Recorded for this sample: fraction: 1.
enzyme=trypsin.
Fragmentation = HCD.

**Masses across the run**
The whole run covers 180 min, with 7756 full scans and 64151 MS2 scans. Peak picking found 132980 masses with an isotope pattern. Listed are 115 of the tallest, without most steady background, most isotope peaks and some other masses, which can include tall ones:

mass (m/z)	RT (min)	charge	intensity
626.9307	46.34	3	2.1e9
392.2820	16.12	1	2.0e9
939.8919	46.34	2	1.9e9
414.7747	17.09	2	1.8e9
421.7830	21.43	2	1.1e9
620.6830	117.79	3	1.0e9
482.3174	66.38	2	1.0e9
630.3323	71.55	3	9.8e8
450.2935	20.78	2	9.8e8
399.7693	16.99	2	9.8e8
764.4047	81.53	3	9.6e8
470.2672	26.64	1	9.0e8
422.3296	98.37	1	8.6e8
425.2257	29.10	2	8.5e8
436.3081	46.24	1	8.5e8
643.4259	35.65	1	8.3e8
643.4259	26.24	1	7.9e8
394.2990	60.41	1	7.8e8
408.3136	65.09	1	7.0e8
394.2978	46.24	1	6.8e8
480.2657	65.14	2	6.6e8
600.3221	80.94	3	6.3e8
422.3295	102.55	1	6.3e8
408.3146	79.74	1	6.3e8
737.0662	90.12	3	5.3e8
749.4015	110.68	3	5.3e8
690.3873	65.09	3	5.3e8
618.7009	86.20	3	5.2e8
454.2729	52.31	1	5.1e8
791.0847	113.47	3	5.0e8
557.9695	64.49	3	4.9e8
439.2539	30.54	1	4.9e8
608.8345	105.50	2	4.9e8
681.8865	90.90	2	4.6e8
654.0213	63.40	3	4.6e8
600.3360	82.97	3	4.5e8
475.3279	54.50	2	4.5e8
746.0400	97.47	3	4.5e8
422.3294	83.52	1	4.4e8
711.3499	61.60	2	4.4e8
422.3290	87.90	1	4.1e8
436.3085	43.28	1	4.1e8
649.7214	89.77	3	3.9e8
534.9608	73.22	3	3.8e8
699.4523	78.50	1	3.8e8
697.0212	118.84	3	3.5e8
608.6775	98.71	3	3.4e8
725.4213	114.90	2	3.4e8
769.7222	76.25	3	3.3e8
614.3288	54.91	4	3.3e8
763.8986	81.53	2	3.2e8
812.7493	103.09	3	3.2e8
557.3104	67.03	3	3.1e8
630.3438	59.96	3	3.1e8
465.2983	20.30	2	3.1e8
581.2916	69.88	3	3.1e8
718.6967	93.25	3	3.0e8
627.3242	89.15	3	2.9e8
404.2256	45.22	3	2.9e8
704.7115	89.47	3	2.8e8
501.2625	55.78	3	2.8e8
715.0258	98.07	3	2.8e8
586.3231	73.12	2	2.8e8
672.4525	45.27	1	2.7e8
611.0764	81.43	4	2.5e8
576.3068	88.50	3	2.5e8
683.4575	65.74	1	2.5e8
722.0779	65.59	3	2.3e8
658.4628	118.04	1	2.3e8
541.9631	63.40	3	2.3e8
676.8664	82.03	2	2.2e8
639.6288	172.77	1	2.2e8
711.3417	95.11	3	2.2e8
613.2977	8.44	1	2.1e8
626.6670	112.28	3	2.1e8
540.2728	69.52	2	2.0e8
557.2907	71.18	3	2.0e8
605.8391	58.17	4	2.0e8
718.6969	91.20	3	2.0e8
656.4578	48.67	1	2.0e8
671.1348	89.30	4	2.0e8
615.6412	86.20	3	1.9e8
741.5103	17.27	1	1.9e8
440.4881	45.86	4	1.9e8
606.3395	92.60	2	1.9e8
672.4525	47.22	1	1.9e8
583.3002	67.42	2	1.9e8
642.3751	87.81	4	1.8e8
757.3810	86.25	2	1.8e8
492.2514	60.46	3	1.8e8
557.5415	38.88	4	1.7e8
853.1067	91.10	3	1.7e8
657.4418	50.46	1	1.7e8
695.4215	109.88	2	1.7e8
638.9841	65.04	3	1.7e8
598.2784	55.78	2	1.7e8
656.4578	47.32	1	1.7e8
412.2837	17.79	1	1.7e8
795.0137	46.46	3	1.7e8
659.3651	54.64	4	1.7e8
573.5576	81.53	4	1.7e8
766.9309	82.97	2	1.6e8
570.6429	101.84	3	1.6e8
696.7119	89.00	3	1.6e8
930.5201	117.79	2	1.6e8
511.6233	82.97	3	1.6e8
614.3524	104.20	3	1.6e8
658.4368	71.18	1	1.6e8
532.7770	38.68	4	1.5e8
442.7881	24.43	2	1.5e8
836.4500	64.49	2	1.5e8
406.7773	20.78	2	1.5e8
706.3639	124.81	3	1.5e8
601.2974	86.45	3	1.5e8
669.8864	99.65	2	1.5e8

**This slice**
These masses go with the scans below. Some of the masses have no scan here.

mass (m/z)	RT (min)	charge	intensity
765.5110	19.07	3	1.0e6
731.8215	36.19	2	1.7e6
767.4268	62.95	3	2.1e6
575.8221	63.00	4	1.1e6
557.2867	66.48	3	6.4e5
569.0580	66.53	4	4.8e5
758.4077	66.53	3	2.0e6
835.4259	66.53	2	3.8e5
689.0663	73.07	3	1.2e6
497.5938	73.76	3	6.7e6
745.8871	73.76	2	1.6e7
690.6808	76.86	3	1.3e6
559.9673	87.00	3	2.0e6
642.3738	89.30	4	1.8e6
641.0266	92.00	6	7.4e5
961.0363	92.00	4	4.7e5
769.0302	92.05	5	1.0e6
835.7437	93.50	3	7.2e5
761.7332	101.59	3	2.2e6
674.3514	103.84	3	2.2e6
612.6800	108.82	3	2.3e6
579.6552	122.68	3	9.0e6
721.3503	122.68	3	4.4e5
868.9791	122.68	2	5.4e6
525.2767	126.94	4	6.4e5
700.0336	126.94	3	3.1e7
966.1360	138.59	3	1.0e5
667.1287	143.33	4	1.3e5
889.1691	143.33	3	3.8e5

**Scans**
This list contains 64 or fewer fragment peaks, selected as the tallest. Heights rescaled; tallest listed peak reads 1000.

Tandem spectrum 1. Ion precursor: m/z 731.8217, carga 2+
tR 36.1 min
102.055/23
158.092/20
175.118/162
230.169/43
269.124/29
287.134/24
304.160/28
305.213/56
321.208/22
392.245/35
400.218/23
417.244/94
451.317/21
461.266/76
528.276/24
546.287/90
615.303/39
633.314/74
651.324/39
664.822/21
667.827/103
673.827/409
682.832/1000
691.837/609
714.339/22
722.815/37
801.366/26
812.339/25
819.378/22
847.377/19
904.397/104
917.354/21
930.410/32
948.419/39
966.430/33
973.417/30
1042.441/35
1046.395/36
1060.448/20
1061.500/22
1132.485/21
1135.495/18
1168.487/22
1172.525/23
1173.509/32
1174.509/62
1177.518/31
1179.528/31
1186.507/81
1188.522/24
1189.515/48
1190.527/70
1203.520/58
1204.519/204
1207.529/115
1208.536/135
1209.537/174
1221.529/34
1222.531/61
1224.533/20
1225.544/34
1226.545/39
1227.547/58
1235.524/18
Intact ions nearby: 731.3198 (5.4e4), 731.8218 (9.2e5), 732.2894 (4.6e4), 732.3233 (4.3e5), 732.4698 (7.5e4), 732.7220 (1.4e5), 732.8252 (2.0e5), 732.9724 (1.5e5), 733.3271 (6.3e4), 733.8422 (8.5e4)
Peak annotations: 102.055 [E immonium], 158.092 [y(1)-NH3], 175.118 [y(1)], 287.134 [y(2)-NH3], 304.160 [y(2)], 305.213 [intact tag], 392.245 [b(1)], 400.218 [y(3)-NH3], 417.244 [y(3)], 461.266 [b(2)-H3PO4], 528.276 [y(4)-H2O], 546.287 [y(4)], 633.314 [b(4)-H3PO4], 682.832 [parent-H3PO4²⁺], 714.339 [y(6)-H2O], 722.815 [parent-H2O²⁺], 819.378 [b(6)-H3PO4], 847.377 [y(7)], 904.397 [y(8)], 917.354 [b(6)], 948.419 [b(7)-H3PO4], 973.417 [y(9)-H3PO4], 1046.395 [b(7)], 1061.500 [b(8)-H3PO4]
Peptide call: [TMTpro]-SS[Phospho]GDGEELER
Reliability: 0.98
Not ruled out: none in contention

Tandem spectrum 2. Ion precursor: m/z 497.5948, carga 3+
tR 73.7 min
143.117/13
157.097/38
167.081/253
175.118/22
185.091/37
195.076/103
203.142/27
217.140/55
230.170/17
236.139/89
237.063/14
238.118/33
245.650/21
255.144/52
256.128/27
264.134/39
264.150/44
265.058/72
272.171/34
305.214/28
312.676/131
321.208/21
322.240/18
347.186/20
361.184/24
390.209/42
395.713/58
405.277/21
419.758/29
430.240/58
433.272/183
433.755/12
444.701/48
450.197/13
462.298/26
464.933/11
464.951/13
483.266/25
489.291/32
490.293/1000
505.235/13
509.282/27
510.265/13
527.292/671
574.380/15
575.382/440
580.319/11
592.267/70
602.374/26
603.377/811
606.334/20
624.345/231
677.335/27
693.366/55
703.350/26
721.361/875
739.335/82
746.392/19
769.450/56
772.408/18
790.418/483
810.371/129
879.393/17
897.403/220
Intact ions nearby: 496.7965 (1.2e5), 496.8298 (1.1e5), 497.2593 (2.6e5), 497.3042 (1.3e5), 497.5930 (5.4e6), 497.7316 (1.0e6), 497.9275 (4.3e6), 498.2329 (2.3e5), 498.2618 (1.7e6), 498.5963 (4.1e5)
Peak annotations: 175.118 [y(1)], 237.063 [internal-PS[Phospho]-CO], 238.118 [internal-PGT-H2O], 255.144 [y(2)-NH3], 256.128 [internal-PGT], 264.150 [y(5)²⁺], 265.058 [internal-PS[Phospho]], 272.171 [y(2)], 305.214 [intact tag], 312.676 [y(6)²⁺], 347.186 [y(7)-H3PO4²⁺], 395.713 [y(8)-H3PO4²⁺], 405.277 [a(1)], 430.240 [y(4)], 433.272 [b(1)], 444.701 [y(8)²⁺], 462.298 [a(2)], 464.933 [parent-H3PO4³⁺], 490.293 [b(2)], 509.282 [y(5)-H2O], 510.265 [y(5)-NH3], 527.292 [y(5)], 575.382 [a(3)], 603.377 [b(3)], 606.334 [y(6)-H2O], 624.345 [y(6)], 693.366 [y(7)-H3PO4], 769.450 [b(5)-H3PO4], 790.418 [y(8)-H3PO4]
Peptide call: [TMTpro]-QGLPS[Phospho]PPGTPR
Reliability: 0.99
Not ruled out: none in contention

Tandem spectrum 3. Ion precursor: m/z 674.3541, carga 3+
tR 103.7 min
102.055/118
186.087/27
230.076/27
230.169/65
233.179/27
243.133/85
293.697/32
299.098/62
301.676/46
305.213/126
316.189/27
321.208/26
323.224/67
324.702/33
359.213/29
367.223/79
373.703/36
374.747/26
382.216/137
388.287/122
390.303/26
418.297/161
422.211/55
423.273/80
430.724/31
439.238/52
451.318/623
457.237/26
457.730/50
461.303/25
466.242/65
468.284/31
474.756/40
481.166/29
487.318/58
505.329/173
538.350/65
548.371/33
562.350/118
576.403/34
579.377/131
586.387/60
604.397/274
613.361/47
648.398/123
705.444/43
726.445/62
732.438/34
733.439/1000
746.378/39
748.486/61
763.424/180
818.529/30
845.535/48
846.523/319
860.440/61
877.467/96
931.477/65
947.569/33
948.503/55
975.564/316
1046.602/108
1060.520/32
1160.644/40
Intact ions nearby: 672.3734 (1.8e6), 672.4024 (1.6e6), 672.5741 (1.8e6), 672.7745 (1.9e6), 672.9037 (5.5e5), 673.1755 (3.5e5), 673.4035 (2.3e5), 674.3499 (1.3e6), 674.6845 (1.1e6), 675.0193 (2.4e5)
Peak annotations: 102.055 [E immonium], 186.087 [internal-AN], 230.076 [internal-ND], 243.133 [internal-EL], 305.213 [intact tag], 324.702 [y(3)-H3PO4²⁺], 382.216 [y(4)-H3PO4²⁺], 390.303 [a(1)], 418.297 [b(1)], 439.238 [y(5)-H3PO4²⁺], 451.318 [y(1)], 474.756 [y(6)-H3PO4²⁺], 487.318 [b(2)-H2O], 505.329 [b(2)], 562.350 [y(2)-NH3], 576.403 [a(3)], 579.377 [y(2)], 586.387 [b(3)-H2O], 604.397 [b(3)], 648.398 [y(3)-H3PO4], 705.444 [a(4)], 733.439 [b(4)], 746.378 [y(3)], 763.424 [y(4)-H3PO4], 818.529 [a(5)], 846.523 [b(5)], 877.467 [y(5)-H3PO4], 947.569 [a(6)], 948.503 [y(6)-H3PO4], 975.564 [b(6)], 1046.602 [b(7)], 1160.644 [b(8)]
Peptide call: [TMTpro]-LSVELEANDS[Phospho]QK[TMTpro]
Reliability: 0.99
Not ruled out: none in contention

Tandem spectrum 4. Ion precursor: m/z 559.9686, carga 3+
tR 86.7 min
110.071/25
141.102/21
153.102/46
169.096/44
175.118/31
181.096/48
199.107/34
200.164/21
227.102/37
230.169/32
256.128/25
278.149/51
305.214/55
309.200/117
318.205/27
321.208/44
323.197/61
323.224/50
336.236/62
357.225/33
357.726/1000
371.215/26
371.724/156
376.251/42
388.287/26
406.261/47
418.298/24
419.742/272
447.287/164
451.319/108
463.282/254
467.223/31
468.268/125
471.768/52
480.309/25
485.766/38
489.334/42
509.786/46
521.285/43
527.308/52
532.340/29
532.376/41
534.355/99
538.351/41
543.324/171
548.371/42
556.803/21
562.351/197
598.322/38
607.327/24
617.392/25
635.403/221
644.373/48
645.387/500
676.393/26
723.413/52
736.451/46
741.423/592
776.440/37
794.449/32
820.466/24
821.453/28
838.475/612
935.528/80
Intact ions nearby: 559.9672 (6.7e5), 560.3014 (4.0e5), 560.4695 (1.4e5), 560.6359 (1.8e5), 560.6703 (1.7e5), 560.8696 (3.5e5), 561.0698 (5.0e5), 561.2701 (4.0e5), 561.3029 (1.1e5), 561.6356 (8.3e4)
Peak annotations: 175.118 [y(1)], 181.096 [internal-PT-H2O], 199.107 [internal-PT], 305.214 [intact tag], 371.215 [y(7)²⁺], 406.261 [b(1)], 419.742 [y(8)²⁺], 463.282 [b(2)], 468.268 [y(9)²⁺], 509.786 [y(10)-H3PO4²⁺], 527.308 [parent-H3PO4³⁺], 534.355 [a(3)], 543.324 [y(5)], 562.351 [b(3)], 644.373 [y(6)], 645.387 [b(4)-H3PO4], 723.413 [y(7)-H2O], 741.423 [y(7)], 820.466 [y(8)-H2O], 821.453 [y(8)-NH3], 838.475 [y(8)], 935.528 [y(9)]
Peptide call: [TMTpro]-TGVT[Phospho]PPPTPLGTR
Reliability: 0.99
Not ruled out: none in contention

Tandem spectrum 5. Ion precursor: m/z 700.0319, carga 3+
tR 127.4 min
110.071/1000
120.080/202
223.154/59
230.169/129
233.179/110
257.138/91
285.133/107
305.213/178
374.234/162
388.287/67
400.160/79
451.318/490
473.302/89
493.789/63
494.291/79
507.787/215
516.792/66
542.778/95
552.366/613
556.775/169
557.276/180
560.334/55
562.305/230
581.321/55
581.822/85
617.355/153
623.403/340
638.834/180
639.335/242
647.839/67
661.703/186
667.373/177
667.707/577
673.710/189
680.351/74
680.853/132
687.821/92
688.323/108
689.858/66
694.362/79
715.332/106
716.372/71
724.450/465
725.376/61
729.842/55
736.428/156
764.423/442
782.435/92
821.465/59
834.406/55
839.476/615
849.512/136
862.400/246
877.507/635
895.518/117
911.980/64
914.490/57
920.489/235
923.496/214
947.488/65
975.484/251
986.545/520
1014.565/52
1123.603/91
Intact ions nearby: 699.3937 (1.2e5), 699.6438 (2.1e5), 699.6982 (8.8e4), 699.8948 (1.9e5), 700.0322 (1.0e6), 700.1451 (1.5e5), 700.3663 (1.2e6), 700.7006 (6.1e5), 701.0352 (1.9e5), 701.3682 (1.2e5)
Peak annotations: 110.071 [H immonium], 120.080 [F immonium], 257.138 [internal-HF-CO], 285.133 [internal-HF], 305.213 [intact tag], 400.160 [internal-HFD], 451.318 [y(1)], 473.302 [b(2)-H3PO4], 507.787 [b(7)-H3PO4²⁺], 552.366 [y(2)], 556.775 [b(7)²⁺], 557.276 [b(7)²⁺+i], 560.334 [b(3)-H3PO4], 562.305 [y(7)²⁺], 581.321 [b(8)-H3PO4²⁺], 617.355 [b(4)-H3PO4], 623.403 [y(3)], 638.834 [b(9)-H3PO4²⁺], 639.335 [b(9)-H3PO4²⁺+i], 667.373 [parent-H3PO4³⁺], 687.821 [b(9)²⁺], 688.323 [b(9)²⁺+i], 694.362 [parent-NH3³⁺], 715.332 [b(4)], 724.450 [y(4)], 821.465 [y(5)-H2O], 834.406 [a(5)], 839.476 [y(5)], 862.400 [b(5)], 877.507 [b(6)-H3PO4], 947.488 [a(6)], 975.484 [b(6)], 986.545 [y(6)], 1014.565 [b(7)-H3PO4], 1123.603 [y(7)]
Peptide call: [TMTpro]-S[Phospho]VSGFLHFDTATK[TMTpro]
Reliability: 0.95
Not ruled out: none in contention

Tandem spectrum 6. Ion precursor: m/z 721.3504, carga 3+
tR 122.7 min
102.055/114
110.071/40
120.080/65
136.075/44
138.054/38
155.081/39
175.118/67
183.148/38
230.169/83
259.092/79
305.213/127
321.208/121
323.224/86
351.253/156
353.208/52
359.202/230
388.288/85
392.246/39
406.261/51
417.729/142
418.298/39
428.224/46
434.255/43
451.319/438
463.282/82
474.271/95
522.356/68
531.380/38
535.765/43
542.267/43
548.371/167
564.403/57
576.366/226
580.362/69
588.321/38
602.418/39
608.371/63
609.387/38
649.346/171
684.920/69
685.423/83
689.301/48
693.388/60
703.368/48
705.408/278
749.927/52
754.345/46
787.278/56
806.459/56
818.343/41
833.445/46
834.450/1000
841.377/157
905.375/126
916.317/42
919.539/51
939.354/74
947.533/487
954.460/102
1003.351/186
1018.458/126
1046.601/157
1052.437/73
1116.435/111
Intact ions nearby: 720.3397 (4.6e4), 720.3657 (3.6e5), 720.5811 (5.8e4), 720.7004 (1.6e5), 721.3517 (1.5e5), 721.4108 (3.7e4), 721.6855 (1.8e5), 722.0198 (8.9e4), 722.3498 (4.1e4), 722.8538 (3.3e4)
Peak annotations: 102.055 [E immonium], 175.118 [y(1)], 259.092 [internal-EE], 305.213 [intact tag], 359.202 [y(3)], 406.261 [b(1)], 428.224 [y(4)-H3PO4], 463.282 [b(2)], 542.267 [y(5)-H3PO4], 548.371 [a(3)], 576.366 [b(3)], 689.301 [y(6)-H3PO4], 705.408 [b(4)], 787.278 [y(6)], 806.459 [a(5)], 818.343 [y(7)-H3PO4], 834.450 [b(5)], 841.377 [y(14)-H2O²⁺], 905.375 [y(8)-H3PO4], 916.317 [y(7)], 919.539 [a(6)], 939.354 [y(8)-CH4SO], 947.533 [b(6)], 1003.351 [y(8)], 1018.458 [y(9)-H3PO4], 1046.601 [b(7)], 1052.437 [y(9)-CH4SO], 1116.435 [y(9)]
Peptide call: [TMTpro]-TGLEELVLSEM[Oxidation]NS[Phospho]PSR
Reliability: 0.98
Not ruled out: none in contention

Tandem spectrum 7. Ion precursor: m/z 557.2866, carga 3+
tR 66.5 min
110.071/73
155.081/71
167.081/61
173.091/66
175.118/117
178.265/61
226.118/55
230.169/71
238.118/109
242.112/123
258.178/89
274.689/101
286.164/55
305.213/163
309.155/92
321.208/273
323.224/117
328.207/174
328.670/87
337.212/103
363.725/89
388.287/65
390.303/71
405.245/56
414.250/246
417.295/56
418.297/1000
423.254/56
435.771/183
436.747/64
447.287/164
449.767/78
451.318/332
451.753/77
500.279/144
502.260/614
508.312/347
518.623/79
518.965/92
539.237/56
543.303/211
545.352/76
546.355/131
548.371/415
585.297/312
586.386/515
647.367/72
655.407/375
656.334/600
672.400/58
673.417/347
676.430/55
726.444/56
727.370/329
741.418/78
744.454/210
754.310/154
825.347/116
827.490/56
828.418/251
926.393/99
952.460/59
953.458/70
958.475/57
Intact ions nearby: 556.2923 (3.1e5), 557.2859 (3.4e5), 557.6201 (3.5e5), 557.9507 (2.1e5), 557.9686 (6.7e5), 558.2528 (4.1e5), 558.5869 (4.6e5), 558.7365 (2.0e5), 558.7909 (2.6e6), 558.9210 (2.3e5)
Peak annotations: 155.081 [internal-AT-H2O], 173.091 [internal-AT], 175.118 [y(1)], 305.213 [intact tag], 328.670 [y(6)-H3PO4²⁺], 390.303 [a(1)], 418.297 [b(1)], 502.260 [y(4)], 585.297 [y(5)-H3PO4], 586.386 [b(3)], 655.407 [b(4)-H2O], 656.334 [y(6)-H3PO4], 673.417 [b(4)], 726.444 [b(5)-H2O], 727.370 [y(7)-H3PO4], 744.454 [b(5)], 754.310 [y(6)], 825.347 [y(7)], 827.490 [b(6)-H2O], 828.418 [y(8)-H3PO4], 926.393 [y(8)]
Peptide call: [TMTpro]-LPASATAAT[Phospho]PTER
Reliability: 0.98
Not ruled out: none in contention

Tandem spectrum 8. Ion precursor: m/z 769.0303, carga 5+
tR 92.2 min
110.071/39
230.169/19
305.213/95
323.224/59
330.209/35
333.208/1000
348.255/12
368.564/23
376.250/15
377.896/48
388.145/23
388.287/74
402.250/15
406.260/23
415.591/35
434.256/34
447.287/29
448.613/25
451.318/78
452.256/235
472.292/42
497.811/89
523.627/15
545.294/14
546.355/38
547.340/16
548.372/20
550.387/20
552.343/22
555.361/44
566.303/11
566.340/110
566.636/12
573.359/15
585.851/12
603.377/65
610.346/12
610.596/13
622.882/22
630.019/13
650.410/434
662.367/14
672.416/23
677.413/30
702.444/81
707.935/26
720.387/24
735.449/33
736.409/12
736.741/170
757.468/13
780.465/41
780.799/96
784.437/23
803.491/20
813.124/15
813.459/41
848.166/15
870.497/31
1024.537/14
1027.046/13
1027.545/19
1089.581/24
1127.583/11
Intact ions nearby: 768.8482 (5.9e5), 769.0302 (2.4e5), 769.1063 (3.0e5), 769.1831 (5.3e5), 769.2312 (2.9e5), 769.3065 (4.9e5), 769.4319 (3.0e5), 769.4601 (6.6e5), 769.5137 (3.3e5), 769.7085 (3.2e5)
Peak annotations: 305.213 [intact tag], 348.255 [a(1)], 376.250 [b(1)], 447.287 [b(2)], 451.318 [y(1)], 546.355 [b(3)], 555.361 [y(4)²⁺], 566.303 [y(9)³⁺], 566.636 [y(9)³⁺+i], 603.377 [b(4)], 702.444 [b(5)], 735.449 [y(8)-H3PO4²⁺], 784.437 [y(8)²⁺], 803.491 [b(6)], 813.124 [y(13)³⁺], 813.459 [y(13)³⁺+i], 1089.581 [b(9)]
Peptide call: [TMTpro]-AAVGVTGNDITTPPNK[TMTpro]EPPPS[Phospho]PEK[TMTpro]K[TMTpro]
Reliability: 0.85
Not ruled out: none in contention

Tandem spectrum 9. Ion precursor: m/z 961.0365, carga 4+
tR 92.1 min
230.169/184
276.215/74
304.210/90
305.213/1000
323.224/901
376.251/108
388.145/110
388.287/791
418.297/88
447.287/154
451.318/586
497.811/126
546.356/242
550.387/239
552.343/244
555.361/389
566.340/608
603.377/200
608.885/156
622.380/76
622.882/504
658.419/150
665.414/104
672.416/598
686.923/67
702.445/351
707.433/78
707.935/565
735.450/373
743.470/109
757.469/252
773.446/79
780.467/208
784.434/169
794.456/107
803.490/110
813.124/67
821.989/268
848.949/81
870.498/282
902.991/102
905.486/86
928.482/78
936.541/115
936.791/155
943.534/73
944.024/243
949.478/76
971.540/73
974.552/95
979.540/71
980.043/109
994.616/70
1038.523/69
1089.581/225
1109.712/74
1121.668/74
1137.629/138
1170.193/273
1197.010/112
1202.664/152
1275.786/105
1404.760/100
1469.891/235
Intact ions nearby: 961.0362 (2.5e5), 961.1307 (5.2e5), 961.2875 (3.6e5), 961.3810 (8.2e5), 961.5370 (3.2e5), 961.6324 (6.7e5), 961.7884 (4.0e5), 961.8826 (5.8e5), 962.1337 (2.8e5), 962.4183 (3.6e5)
Same neutral mass as scan 8, at another charge and at about the same time. Shared peaks include that scan's b(4), b(5), b(6), b(9), y(1), y(4)²⁺, y(8)²⁺ and y(13)³⁺.
Peak annotations: 305.213 [intact tag], 376.251 [b(1)], 388.145 [internal-TGND], 447.287 [b(2)], 451.318 [y(1)], 546.356 [b(3)], 555.361 [y(4)²⁺], 603.377 [b(4)], 686.923 [y(7)-H3PO4²⁺], 702.445 [b(5)], 735.450 [y(8)-H3PO4²⁺], 773.446 [internal-PNK[TMTpro]E], 784.434 [y(8)²⁺], 803.490 [b(6)], 813.124 [y(13)³⁺], 870.498 [internal-PPNK[TMTpro]E], 936.541 [parent-H3PO4⁴⁺], 936.791 [parent-H3PO4⁴⁺+i], 974.552 [b(8)], 1089.581 [b(9)], 1109.712 [y(4)], 1121.668 [y(12)-H3PO4²⁺], 1137.629 [b(17)²⁺], 1170.193 [y(13)-H3PO4²⁺], 1202.664 [b(10)], 1275.786 [y(6)-H3PO4], 1404.760 [b(12)], 1469.891 [y(8)-H3PO4]
Peptide call: [TMTpro]-AAVGVTGNDITTPPNK[TMTpro]EPPPS[Phospho]PEK[TMTpro]K[TMTpro]
Reliability: 0.98
Not ruled out: none in contention

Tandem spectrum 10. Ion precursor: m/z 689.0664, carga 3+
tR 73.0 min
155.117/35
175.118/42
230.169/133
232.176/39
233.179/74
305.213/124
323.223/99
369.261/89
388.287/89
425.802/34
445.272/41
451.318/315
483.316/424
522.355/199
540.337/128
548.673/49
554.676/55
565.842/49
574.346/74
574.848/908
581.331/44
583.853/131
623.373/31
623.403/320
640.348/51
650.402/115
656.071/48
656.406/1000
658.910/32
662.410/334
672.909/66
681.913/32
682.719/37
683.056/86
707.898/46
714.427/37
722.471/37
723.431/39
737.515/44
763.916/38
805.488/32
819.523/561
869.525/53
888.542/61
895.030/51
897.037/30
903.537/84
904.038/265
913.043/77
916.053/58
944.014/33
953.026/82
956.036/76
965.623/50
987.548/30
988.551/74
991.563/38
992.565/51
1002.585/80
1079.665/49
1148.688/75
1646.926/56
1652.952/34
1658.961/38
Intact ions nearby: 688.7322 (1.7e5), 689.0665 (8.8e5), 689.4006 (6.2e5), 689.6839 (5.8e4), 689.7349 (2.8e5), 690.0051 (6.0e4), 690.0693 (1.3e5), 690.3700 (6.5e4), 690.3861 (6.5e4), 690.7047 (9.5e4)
Peak annotations: 305.213 [intact tag], 369.261 [b(1)²⁺], 425.802 [b(2)²⁺], 451.318 [y(1)], 483.316 [b(3)²⁺], 522.355 [y(2)], 540.337 [b(4)²⁺], 574.848 [b(5)-H3PO4²⁺], 623.373 [b(6)-H3PO4²⁺], 623.403 [y(3)], 656.406 [parent-H3PO4³⁺], 672.909 [b(7)-H3PO4²⁺], 683.056 [parent-H2O³⁺], 722.471 [y(4)], 723.431 [b(8)-H3PO4²⁺], 737.515 [b(1)], 819.523 [y(5)], 888.542 [y(6)-H3PO4], 965.623 [b(3)], 1002.585 [y(7)-H3PO4], 1079.665 [b(4)], 1148.688 [b(5)-H3PO4]
Peptide call: [TMTpro]-K[TMTpro]LDNS[Phospho]PVTAK[TMTpro]
Reliability: 0.99
Not ruled out: none in contention

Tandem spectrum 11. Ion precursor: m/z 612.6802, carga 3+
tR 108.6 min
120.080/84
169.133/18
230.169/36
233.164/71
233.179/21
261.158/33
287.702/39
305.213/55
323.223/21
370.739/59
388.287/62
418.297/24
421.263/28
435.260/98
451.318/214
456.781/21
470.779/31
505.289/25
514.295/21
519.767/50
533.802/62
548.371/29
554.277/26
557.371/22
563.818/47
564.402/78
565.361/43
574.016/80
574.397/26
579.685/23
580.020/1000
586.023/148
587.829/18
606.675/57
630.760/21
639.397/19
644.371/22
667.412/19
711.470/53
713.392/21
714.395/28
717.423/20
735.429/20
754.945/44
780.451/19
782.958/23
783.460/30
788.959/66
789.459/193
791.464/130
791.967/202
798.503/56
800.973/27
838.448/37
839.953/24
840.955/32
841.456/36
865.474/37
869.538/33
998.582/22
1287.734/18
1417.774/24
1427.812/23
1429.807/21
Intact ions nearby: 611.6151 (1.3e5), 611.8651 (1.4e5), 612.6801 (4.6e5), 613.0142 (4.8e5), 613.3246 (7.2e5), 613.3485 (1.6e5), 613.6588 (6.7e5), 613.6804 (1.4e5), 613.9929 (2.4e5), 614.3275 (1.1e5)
Peak annotations: 120.080 [F immonium], 233.164 [internal-FL-CO], 261.158 [internal-FL], 287.702 [b(2)²⁺], 305.213 [intact tag], 370.739 [b(4)-H3PO4²⁺], 418.297 [b(1)], 435.260 [b(5)-H3PO4²⁺], 451.318 [y(1)], 470.779 [b(6)-H3PO4²⁺], 514.295 [b(7)-H3PO4²⁺], 519.767 [b(6)²⁺], 554.277 [b(7)-H2O²⁺], 557.371 [b(2)-NH3], 564.402 [y(2)], 574.397 [b(2)], 580.020 [parent-H3PO4³⁺], 587.829 [b(8)-H3PO4²⁺], 606.675 [parent-H2O³⁺], 644.371 [b(9)-H3PO4²⁺], 711.470 [y(3)], 798.503 [y(4)], 838.448 [b(4)], 869.538 [y(5)], 998.582 [y(6)], 1287.734 [b(9)-H3PO4]
Peptide call: [TMTpro]-LRPS[Phospho]EASFLK[TMTpro]
Reliability: 0.98
Not ruled out: none in contention

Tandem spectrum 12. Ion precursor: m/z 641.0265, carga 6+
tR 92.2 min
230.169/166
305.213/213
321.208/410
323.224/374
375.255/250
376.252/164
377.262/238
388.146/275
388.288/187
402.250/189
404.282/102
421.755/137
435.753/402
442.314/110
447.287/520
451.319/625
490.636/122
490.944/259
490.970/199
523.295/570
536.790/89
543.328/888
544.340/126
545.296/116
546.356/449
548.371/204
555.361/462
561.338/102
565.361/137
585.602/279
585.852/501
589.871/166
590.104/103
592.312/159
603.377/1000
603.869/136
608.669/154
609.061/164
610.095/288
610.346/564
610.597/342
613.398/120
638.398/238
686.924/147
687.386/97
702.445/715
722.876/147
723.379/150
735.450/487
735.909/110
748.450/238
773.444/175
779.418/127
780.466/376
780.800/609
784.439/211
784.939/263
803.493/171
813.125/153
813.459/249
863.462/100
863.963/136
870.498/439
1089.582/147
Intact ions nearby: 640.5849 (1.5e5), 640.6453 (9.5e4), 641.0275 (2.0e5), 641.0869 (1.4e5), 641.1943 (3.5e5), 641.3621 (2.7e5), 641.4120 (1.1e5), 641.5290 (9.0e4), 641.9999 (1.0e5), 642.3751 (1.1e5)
Same neutral mass as scan 8, at another charge and at about the same time. Recurring here: scan 8's b(4), b(5), b(6), b(9), y(1), y(4)²⁺, y(8)²⁺ and y(13)³⁺.
Peak annotations: 305.213 [intact tag], 376.252 [b(1)], 388.146 [internal-TGND], 442.314 [y(2)²⁺], 447.287 [b(2)], 451.319 [y(1)], 490.944 [y(7)³⁺], 523.295 [y(8)³⁺], 546.356 [b(3)], 555.361 [y(4)²⁺], 589.871 [y(5)-H3PO4²⁺], 603.377 [b(4)], 638.398 [y(6)-H3PO4²⁺], 686.924 [y(7)-H3PO4²⁺], 687.386 [y(6)²⁺], 702.445 [b(5)], 735.450 [y(8)-H3PO4²⁺], 735.909 [y(7)²⁺], 773.444 [internal-PNK[TMTpro]E], 784.439 [y(8)²⁺], 784.939 [y(8)²⁺+i], 803.493 [b(6)], 813.125 [y(13)³⁺], 813.459 [y(13)³⁺+i], 870.498 [internal-PPNK[TMTpro]E], 1089.582 [b(9)]
Peptide call: [TMTpro]-AAVGVTGNDITTPPNK[TMTpro]EPPPS[Phospho]PEK[TMTpro]K[TMTpro]
Reliability: 0.98
Not ruled out: none in contention

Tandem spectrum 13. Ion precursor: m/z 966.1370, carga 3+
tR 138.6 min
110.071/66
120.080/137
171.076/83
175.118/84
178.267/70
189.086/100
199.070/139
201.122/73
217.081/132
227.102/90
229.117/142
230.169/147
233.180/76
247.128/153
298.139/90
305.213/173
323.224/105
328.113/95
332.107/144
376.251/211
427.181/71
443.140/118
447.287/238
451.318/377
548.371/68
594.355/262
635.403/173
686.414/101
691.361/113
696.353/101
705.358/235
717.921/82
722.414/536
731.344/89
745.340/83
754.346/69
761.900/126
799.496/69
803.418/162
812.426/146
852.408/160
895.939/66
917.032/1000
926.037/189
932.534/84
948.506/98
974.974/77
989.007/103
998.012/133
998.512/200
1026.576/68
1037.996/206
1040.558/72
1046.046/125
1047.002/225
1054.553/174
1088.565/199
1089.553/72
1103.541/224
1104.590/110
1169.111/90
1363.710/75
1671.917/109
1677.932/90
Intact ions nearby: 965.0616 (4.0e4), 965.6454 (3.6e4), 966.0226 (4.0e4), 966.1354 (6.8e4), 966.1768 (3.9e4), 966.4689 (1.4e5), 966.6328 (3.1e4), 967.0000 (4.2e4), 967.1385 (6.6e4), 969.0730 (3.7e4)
Peak annotations: 110.071 [H immonium], 120.080 [F immonium], 189.086 [internal-ES-CO], 199.070 [internal-ES-H2O], 217.081 [internal-ES], 227.102 [internal-PE], 229.117 [y(2)-H2O], 247.128 [y(2)], 298.139 [internal-PEA], 305.213 [intact tag], 332.107 [internal-SED], 376.251 [b(1)], 447.287 [b(2)], 594.355 [b(3)], 705.358 [b(11)-H3PO4²⁺], 722.414 [b(4)], 745.340 [b(11)-H2O²⁺], 754.346 [b(11)²⁺], 761.900 [b(12)-H3PO4²⁺], 812.426 [b(13)-H3PO4²⁺], 852.408 [b(13)-H2O²⁺], 948.506 [b(6)], 974.974 [b(15)²⁺], 998.012 [b(17)-H3PO4²⁺], 998.512 [b(17)-H3PO4²⁺+i], 1037.996 [b(17)-H2O²⁺], 1047.002 [b(17)²⁺], 1054.553 [b(18)-H3PO4²⁺], 1088.565 [b(8)-H3PO4], 1103.541 [b(18)²⁺]
Peptide call: [TMTpro]-AAFQPEAS[Phospho]PSHLTLNSGLVESEDL
Reliability: 0.65
Not ruled out: [TMTpro]-AAFQPEASPS[Phospho]HLTLNSGLVESEDL, probability 0.25
The site of the modification is ambiguous.

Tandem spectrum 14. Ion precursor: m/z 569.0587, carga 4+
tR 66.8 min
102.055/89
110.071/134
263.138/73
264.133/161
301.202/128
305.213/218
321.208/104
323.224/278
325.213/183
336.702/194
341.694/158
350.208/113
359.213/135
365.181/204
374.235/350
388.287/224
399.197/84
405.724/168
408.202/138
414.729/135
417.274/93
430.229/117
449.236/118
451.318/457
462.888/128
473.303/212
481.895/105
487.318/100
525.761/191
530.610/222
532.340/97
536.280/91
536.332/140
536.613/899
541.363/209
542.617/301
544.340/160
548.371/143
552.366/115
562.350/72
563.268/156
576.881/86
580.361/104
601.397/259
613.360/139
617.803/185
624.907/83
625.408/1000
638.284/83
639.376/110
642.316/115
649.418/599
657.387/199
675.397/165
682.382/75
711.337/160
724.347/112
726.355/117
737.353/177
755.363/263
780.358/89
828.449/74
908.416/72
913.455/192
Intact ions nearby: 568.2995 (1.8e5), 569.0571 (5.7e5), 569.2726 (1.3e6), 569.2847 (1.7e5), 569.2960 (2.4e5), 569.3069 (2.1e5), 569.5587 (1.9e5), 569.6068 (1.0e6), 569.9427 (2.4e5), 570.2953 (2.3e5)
Peak annotations: 305.213 [intact tag], 325.213 [y(3)²⁺], 417.274 [y(6)³⁺], 451.318 [y(1)], 473.303 [b(2)-H3PO4], 541.363 [y(4)²⁺], 544.340 [b(3)-H3PO4], 552.366 [y(2)], 576.881 [y(5)²⁺], 601.397 [internal-PAK[TMTpro]], 625.408 [y(6)²⁺], 642.316 [b(3)], 649.418 [y(3)], 711.337 [b(4)-H3PO4]
Peptide call: [TMTpro]-S[Phospho]VAS[Phospho]SQPAK[TMTpro]PTK[TMTpro]
Reliability: 0.80
Not ruled out: [TMTpro]-S[Phospho]VASS[Phospho]QPAK[TMTpro]PTK[TMTpro], probability 0.20
The site of the modification is ambiguous.

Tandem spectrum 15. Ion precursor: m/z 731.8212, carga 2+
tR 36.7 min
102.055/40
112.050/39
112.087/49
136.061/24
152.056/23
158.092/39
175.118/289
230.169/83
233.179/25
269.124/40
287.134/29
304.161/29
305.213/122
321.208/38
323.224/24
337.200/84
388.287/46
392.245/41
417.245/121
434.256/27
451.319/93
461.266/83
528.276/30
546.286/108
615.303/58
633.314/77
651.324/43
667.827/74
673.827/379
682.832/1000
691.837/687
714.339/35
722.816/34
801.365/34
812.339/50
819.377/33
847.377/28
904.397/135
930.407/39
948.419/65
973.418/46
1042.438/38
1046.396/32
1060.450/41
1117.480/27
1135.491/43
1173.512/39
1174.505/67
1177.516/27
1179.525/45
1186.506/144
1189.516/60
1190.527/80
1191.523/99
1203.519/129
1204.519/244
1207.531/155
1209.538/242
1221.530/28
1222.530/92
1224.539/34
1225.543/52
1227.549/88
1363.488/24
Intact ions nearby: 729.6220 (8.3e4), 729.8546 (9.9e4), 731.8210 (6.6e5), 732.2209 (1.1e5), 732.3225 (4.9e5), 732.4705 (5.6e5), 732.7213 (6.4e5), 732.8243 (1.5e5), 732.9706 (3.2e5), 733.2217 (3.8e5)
Same precursor as scan 1. Recurring here: scan 1's b(1), b(7), y(1), y(2), y(3), y(4), y(7) and y(8).
Peak annotations: 102.055 [E immonium], 112.087 [R-NH3 immonium], 158.092 [y(1)-NH3], 175.118 [y(1)], 287.134 [y(2)-NH3], 304.161 [y(2)], 305.213 [intact tag], 392.245 [b(1)], 417.245 [y(3)], 461.266 [b(2)-H3PO4], 528.276 [y(4)-H2O], 546.286 [y(4)], 633.314 [b(4)-H3PO4], 682.832 [parent-H3PO4²⁺], 714.339 [y(6)-H2O], 722.816 [parent-H2O²⁺], 819.377 [b(6)-H3PO4], 847.377 [y(7)], 904.397 [y(8)], 948.419 [b(7)-H3PO4], 973.418 [y(9)-H3PO4], 1046.396 [b(7)]
Peptide call: [TMTpro]-SS[Phospho]GDGEELER
Reliability: 0.99
Not ruled out: none in contention

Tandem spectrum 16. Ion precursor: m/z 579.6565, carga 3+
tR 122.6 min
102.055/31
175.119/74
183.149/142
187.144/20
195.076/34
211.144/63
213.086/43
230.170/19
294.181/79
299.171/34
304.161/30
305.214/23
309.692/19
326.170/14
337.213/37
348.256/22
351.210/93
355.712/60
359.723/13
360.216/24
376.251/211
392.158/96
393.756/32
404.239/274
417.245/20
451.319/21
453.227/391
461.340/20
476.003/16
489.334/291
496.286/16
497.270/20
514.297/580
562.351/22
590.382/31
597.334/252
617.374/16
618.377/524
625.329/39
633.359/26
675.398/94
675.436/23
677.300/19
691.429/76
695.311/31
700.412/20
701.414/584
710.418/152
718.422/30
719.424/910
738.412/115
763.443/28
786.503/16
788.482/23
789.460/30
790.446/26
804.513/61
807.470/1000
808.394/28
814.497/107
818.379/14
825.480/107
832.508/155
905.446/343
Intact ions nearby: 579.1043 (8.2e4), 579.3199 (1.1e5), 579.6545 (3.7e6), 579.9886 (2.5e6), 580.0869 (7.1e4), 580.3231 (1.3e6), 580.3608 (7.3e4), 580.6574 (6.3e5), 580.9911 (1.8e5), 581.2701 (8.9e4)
Peak annotations: 102.055 [E immonium], 175.119 [y(1)], 183.149 [internal-IP-CO], 211.144 [internal-IP], 299.171 [y(5)-H3PO4²⁺], 304.161 [y(2)], 305.214 [intact tag], 348.256 [a(1)], 355.712 [y(6)-H3PO4²⁺], 376.251 [b(1)], 392.158 [internal-PIT[Phospho]], 404.239 [y(7)-H3PO4²⁺], 417.245 [y(3)], 453.227 [y(7)²⁺], 461.340 [a(2)], 489.334 [b(2)], 496.286 [y(4)-H2O], 497.270 [y(4)-NH3], 514.297 [y(4)], 590.382 [a(3)], 597.334 [y(5)-H3PO4], 618.377 [b(3)], 677.300 [y(5)-H2O], 691.429 [a(4)], 695.311 [y(5)], 701.414 [b(4)-H2O], 710.418 [y(6)-H3PO4], 719.424 [b(4)], 804.513 [a(5)], 807.470 [y(7)-H3PO4], 808.394 [y(6)], 814.497 [b(5)-H2O], 832.508 [b(5)], 905.446 [y(7)]
Peptide call: [TMTpro]-ALETIPIT[Phospho]PIER
Reliability: 0.99
Not ruled out: none in contention

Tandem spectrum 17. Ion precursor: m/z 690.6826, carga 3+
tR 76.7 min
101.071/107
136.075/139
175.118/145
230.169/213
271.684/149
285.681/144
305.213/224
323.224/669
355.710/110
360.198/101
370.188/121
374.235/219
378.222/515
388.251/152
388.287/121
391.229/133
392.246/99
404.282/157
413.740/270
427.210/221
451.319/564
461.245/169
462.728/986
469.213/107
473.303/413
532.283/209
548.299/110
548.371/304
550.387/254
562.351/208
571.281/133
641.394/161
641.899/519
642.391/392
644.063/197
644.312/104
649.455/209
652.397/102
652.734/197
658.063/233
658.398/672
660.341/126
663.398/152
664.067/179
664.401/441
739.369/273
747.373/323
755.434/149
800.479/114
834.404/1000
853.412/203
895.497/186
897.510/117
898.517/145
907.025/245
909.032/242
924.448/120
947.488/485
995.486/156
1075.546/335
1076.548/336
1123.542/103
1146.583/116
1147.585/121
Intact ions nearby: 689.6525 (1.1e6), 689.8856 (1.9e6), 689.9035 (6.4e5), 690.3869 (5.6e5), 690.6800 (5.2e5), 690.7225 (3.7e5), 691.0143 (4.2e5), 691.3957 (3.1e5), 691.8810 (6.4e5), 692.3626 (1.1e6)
Peak annotations: 101.071 [Q immonium], 175.118 [y(1)], 305.213 [intact tag], 360.198 [y(3)], 404.282 [b(1)], 461.245 [y(4)], 473.303 [b(2)-H3PO4], 532.283 [y(5)], 571.281 [b(2)], 641.394 [b(4)-H3PO4], 660.341 [y(6)], 739.369 [b(4)], 747.373 [y(7)], 755.434 [b(5)-H3PO4], 834.404 [y(8)], 853.412 [b(5)], 897.510 [b(7)-H3PO4], 924.448 [b(6)], 947.488 [y(9)], 995.486 [b(7)], 1075.546 [y(10)], 1076.548 [y(10)+i], 1123.542 [b(8)], 1146.583 [y(11)], 1147.585 [y(11)+i]
Peptide call: [TMTpro]-VS[Phospho]PANAAQISSQATANR
Reliability: 0.99
Not ruled out: none in contention

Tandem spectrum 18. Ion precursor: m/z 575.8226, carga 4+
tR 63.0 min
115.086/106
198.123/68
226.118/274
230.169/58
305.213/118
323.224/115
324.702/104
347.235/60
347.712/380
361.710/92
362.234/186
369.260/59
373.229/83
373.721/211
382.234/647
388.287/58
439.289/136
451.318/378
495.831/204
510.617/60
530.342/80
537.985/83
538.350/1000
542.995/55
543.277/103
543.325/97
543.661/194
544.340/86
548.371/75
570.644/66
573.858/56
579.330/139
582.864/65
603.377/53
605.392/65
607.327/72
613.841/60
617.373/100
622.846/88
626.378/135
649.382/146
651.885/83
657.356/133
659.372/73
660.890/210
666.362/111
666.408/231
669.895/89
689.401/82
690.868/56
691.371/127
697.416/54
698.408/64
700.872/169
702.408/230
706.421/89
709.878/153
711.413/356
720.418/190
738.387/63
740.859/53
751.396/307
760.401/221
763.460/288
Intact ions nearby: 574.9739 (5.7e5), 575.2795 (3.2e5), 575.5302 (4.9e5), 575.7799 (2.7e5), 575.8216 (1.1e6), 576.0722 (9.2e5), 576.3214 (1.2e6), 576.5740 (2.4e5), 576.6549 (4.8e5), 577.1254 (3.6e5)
Peak annotations: 198.123 [internal-PQ-CO], 226.118 [internal-PQ], 305.213 [intact tag], 324.702 [y(3)-H2O²⁺], 369.260 [b(1)²⁺], 373.229 [y(4)-H2O²⁺], 373.721 [y(4)-NH3²⁺], 382.234 [y(4)²⁺], 439.289 [b(3)-H3PO4²⁺], 451.318 [y(1)], 495.831 [b(4)-H3PO4²⁺], 538.350 [y(2)], 579.330 [b(5)-H2O²⁺], 582.864 [b(6)-H3PO4²⁺], 622.846 [b(6)-H2O²⁺], 626.378 [b(7)-H3PO4²⁺], 649.382 [y(3)-NH3], 666.362 [b(7)-H2O²⁺], 666.408 [y(3)], 669.895 [b(8)-H3PO4²⁺], 709.878 [b(8)-H2O²⁺], 720.418 [b(9)-H3PO4²⁺], 760.401 [b(9)-H2O²⁺], 763.460 [y(4)]
Peptide call: [TMTpro]-K[TMTpro]AS[Phospho]LSSSSTPQSK[TMTpro]
Reliability: 0.95
Not ruled out: none in contention

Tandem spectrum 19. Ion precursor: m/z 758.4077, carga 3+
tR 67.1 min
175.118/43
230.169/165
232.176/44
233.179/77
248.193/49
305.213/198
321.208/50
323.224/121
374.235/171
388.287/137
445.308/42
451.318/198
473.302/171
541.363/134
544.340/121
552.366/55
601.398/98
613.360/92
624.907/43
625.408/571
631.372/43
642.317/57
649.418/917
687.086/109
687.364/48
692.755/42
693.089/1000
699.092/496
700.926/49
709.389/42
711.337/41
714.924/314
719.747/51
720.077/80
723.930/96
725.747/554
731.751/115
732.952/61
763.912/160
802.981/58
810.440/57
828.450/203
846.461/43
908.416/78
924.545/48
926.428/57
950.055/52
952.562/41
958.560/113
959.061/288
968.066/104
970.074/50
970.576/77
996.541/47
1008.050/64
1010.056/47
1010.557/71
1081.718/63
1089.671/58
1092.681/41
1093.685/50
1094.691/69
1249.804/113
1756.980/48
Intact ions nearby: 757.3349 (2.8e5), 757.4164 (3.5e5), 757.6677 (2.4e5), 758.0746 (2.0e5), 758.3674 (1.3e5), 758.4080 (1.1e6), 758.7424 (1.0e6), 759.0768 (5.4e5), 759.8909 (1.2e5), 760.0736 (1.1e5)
Peak annotations: 305.213 [intact tag], 451.318 [y(1)], 473.302 [b(2)-H3PO4], 541.363 [y(4)²⁺], 544.340 [b(3)-H3PO4], 552.366 [y(2)], 601.398 [internal-PAK[TMTpro]], 625.408 [y(6)²⁺], 642.317 [b(3)], 649.418 [y(3)], 711.337 [b(4)-H3PO4], 725.747 [parent-H3PO4³⁺], 732.952 [y(8)²⁺], 763.912 [b(9)-H3PO4²⁺], 802.981 [y(10)-H3PO4²⁺], 926.428 [b(6)-H3PO4], 1081.718 [y(4)], 1249.804 [y(6)]
Peptide call: [TMTpro]-S[Phospho]VAS[Phospho]SQPAK[TMTpro]PTK[TMTpro]
Reliability: 0.60
Not ruled out: [TMTpro]-S[Phospho]VASS[Phospho]QPAK[TMTpro]PTK[TMTpro], probability 0.35
The site of the modification is ambiguous.

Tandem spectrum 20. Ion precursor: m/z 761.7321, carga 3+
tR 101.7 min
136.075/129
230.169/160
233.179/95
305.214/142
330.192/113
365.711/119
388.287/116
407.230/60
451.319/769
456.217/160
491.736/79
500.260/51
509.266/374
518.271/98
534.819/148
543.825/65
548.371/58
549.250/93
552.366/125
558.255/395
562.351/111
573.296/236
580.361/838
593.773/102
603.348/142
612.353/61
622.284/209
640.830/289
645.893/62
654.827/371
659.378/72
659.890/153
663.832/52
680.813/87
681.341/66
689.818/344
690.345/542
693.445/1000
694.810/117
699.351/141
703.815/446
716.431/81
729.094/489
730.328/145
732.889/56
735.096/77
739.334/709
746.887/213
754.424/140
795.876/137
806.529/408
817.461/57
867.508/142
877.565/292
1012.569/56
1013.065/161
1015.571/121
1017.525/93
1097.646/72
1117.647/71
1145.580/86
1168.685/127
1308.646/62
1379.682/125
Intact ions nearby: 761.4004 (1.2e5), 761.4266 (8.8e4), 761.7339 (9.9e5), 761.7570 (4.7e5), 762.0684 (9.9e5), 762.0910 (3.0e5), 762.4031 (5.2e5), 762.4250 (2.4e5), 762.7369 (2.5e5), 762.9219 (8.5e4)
Peak annotations: 136.075 [Y immonium], 305.214 [intact tag], 330.192 [b(3)-H3PO4²⁺], 365.711 [b(4)-H3PO4²⁺], 451.319 [y(1)], 456.217 [b(5)-H2O²⁺], 491.736 [b(6)-H2O²⁺], 509.266 [b(7)-H3PO4²⁺], 549.250 [b(7)-H2O²⁺], 558.255 [b(7)²⁺], 562.351 [y(2)-H2O], 573.296 [b(9)-H3PO4²⁺], 580.361 [y(2)], 593.773 [b(8)²⁺], 622.284 [b(9)²⁺], 654.827 [b(10)-H3PO4²⁺], 659.378 [b(3)-H3PO4], 690.345 [b(11)-H3PO4²⁺], 693.445 [y(3)], 694.810 [b(10)-H2O²⁺], 703.815 [b(10)²⁺], 730.328 [b(11)-H2O²⁺], 739.334 [b(11)²⁺], 746.887 [b(12)-H3PO4²⁺], 795.876 [b(12)²⁺], 806.529 [y(4)], 877.565 [y(5)], 1017.525 [b(7)-H3PO4], 1097.646 [y(7)], 1145.580 [b(9)-H3PO4], 1168.685 [y(8)], 1308.646 [b(10)-H3PO4], 1379.682 [b(11)-H3PO4]
Peptide call: [TMTpro]-RES[Phospho]ATADAGYAILEK[TMTpro]
Reliability: 0.95
Not ruled out: none in contention

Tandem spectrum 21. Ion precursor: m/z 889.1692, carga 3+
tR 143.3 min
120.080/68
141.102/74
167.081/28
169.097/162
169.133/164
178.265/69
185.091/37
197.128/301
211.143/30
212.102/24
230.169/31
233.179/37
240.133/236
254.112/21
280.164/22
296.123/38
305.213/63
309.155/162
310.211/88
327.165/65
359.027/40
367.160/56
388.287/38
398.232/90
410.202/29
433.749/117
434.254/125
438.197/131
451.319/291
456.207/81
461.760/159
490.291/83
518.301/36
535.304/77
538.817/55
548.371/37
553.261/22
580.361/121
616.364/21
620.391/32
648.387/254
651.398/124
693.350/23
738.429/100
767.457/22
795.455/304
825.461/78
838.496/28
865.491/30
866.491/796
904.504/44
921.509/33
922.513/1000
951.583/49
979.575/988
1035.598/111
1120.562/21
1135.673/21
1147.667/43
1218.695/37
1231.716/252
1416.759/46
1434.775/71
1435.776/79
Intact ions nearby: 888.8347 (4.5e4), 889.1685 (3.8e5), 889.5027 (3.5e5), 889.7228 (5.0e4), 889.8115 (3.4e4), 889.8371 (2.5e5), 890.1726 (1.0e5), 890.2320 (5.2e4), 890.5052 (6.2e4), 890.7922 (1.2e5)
Peak annotations: 120.080 [F immonium], 141.102 [internal-PA-CO], 167.081 [internal-PS-H2O], 169.097 [internal-PA], 169.133 [internal-PV-CO], 185.091 [internal-PS], 197.128 [internal-PV], 211.143 [internal-LP], 240.133 [internal-PAA], 305.213 [intact tag], 310.211 [internal-PVI], 327.165 [internal-PAAS], 434.254 [b(1)], 451.319 [y(1)], 456.207 [internal-PAASE], 461.760 [y(6)²⁺], 518.301 [y(7)²⁺], 535.304 [b(2)], 553.261 [internal-PAASEP], 580.361 [y(2)], 616.364 [y(9)²⁺], 620.391 [a(3)], 648.387 [b(3)], 651.398 [y(3)], 738.429 [y(4)], 767.457 [a(4)], 795.455 [b(4)], 825.461 [y(5)], 838.496 [a(5)], 866.491 [b(5)], 904.504 [y(6)-H2O], 922.513 [y(6)], 951.583 [a(6)], 979.575 [b(6)], 1035.598 [y(7)], 1147.667 [b(8)], 1218.695 [b(9)], 1231.716 [y(9)], 1416.759 [b(11)-H2O], 1434.775 [b(11)], 1435.776 [b(11)+i]
Peptide call: [TMTpro]-ETLFALPAASEPVIPSSAEK[TMTpro]
Reliability: 0.99
Not ruled out: none in contention

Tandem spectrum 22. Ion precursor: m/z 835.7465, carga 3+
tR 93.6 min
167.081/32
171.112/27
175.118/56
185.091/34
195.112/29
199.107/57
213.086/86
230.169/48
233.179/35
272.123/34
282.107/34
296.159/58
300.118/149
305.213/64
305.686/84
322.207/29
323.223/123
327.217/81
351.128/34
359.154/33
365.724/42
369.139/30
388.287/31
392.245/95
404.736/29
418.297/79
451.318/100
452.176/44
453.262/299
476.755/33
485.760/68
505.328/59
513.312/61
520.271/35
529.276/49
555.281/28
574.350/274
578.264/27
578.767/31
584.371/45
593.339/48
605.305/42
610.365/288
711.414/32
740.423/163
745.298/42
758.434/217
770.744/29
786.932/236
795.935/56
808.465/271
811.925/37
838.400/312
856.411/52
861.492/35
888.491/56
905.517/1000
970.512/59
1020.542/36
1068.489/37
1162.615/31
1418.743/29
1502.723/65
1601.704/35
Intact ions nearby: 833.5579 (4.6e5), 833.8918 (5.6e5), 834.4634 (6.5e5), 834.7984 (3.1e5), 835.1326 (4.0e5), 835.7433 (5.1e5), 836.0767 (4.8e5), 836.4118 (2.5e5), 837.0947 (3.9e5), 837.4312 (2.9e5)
Peak annotations: 167.081 [internal-PS-H2O], 171.112 [internal-PT-CO], 175.118 [y(1)], 185.091 [internal-PS], 195.112 [internal-PP], 199.107 [internal-PT], 213.086 [internal-PD], 282.107 [internal-SPD-H2O], 296.159 [internal-PPT], 300.118 [internal-SPD], 305.213 [intact tag], 305.686 [y(5)²⁺], 359.154 [internal-TAAD], 392.245 [b(1)], 404.736 [y(7)²⁺], 453.262 [y(8)²⁺], 505.328 [b(2)], 513.312 [y(4)], 574.350 [b(3)-H3PO4], 593.339 [y(5)-NH3], 610.365 [y(5)], 711.414 [y(6)], 758.434 [b(5)-H3PO4], 808.465 [y(7)], 838.400 [b(5)-H2O], 856.411 [b(5)], 888.491 [y(8)-NH3], 905.517 [y(8)], 970.512 [b(7)-H3PO4], 1020.542 [y(9)], 1068.489 [b(7)], 1162.615 [y(11)], 1502.723 [b(13)-H3PO4]
Peptide call: [TMTpro]-SLS[Phospho]PSPDSSTAADPPTPPQLR
Reliability: 0.95
Not ruled out: none in contention

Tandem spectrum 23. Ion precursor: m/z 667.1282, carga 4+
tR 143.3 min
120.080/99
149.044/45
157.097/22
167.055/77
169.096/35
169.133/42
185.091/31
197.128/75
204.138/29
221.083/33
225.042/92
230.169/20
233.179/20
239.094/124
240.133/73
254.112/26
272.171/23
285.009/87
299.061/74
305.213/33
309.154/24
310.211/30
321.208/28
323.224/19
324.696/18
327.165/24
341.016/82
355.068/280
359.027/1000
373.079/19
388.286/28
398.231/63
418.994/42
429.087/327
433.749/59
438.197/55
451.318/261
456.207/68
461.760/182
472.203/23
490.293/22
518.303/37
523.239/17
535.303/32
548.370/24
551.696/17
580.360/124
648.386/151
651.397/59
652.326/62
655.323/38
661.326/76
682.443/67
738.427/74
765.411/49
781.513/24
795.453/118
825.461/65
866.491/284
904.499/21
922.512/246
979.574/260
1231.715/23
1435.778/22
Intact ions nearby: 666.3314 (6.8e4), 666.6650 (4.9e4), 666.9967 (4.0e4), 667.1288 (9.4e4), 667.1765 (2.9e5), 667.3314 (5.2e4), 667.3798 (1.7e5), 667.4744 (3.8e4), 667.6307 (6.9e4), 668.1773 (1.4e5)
Same neutral mass as scan 21, at another charge and at about the same time. The peaks in common include that scan's y(2), y(3), y(4), y(5), y(6), y(6)²⁺, y(7)²⁺ and y(9).
Peak annotations: 120.080 [F immonium], 240.133 [internal-PAA], 305.213 [intact tag], 310.211 [internal-PVI], 327.165 [internal-PAAS], 451.318 [y(1)], 456.207 [internal-PAASE], 461.760 [y(6)²⁺], 472.203 [internal-PSSAE], 518.303 [y(7)²⁺], 535.303 [b(2)], 580.360 [y(2)], 648.386 [b(3)], 651.397 [y(3)], 738.427 [y(4)], 795.453 [b(4)], 825.461 [y(5)], 866.491 [b(5)], 904.499 [y(6)-H2O], 922.512 [y(6)], 979.574 [b(6)], 1231.715 [y(9)]
Peptide call: [TMTpro]-ETLFALPAASEPVIPSSAEK[TMTpro]
Reliability: 0.99
Not ruled out: none in contention

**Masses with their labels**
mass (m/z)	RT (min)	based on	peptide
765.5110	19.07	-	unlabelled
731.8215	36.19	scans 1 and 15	[TMTpro]-SS[Phospho]GDGEELER
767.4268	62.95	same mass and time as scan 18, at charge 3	[TMTpro]-K[TMTpro]AS[Phospho]LSSSSTPQSK[TMTpro]
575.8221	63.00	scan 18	[TMTpro]-K[TMTpro]AS[Phospho]LSSSSTPQSK[TMTpro]
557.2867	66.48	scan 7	[TMTpro]-LPASATAAT[Phospho]PTER
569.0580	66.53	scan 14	[TMTpro]-S[Phospho]VAS[Phospho]SQPAK[TMTpro]PTK[TMTpro] (site uncertain)
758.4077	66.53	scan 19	[TMTpro]-S[Phospho]VAS[Phospho]SQPAK[TMTpro]PTK[TMTpro] (site uncertain)
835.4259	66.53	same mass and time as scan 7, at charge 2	[TMTpro]-LPASATAAT[Phospho]PTER
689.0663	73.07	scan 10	[TMTpro]-K[TMTpro]LDNS[Phospho]PVTAK[TMTpro]
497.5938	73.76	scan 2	[TMTpro]-QGLPS[Phospho]PPGTPR
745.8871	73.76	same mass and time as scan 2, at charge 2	[TMTpro]-QGLPS[Phospho]PPGTPR
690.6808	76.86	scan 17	[TMTpro]-VS[Phospho]PANAAQISSQATANR
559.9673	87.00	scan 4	[TMTpro]-TGVT[Phospho]PPPTPLGTR
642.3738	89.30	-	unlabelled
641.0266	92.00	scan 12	[TMTpro]-AAVGVTGNDITTPPNK[TMTpro]EPPPS[Phospho]PEK[TMTpro]K[TMTpro]
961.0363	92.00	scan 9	[TMTpro]-AAVGVTGNDITTPPNK[TMTpro]EPPPS[Phospho]PEK[TMTpro]K[TMTpro]
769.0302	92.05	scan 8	[TMTpro]-AAVGVTGNDITTPPNK[TMTpro]EPPPS[Phospho]PEK[TMTpro]K[TMTpro]
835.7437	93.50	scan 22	[TMTpro]-SLS[Phospho]PSPDSSTAADPPTPPQLR
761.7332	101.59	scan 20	[TMTpro]-RES[Phospho]ATADAGYAILEK[TMTpro]
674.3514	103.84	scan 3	[TMTpro]-LSVELEANDS[Phospho]QK[TMTpro]
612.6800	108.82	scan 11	[TMTpro]-LRPS[Phospho]EASFLK[TMTpro]
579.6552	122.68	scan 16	[TMTpro]-ALETIPIT[Phospho]PIER
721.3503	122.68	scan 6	[TMTpro]-TGLEELVLSEM[Oxidation]NS[Phospho]PSR
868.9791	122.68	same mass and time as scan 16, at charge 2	[TMTpro]-ALETIPIT[Phospho]PIER
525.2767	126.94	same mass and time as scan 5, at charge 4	[TMTpro]-S[Phospho]VSGFLHFDTATK[TMTpro]
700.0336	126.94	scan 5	[TMTpro]-S[Phospho]VSGFLHFDTATK[TMTpro]
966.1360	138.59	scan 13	[TMTpro]-AAFQPEAS[Phospho]PSHLTLNSGLVESEDL (site uncertain)
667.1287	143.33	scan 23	[TMTpro]-ETLFALPAASEPVIPSSAEK[TMTpro]
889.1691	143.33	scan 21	[TMTpro]-ETLFALPAASEPVIPSSAEK[TMTpro]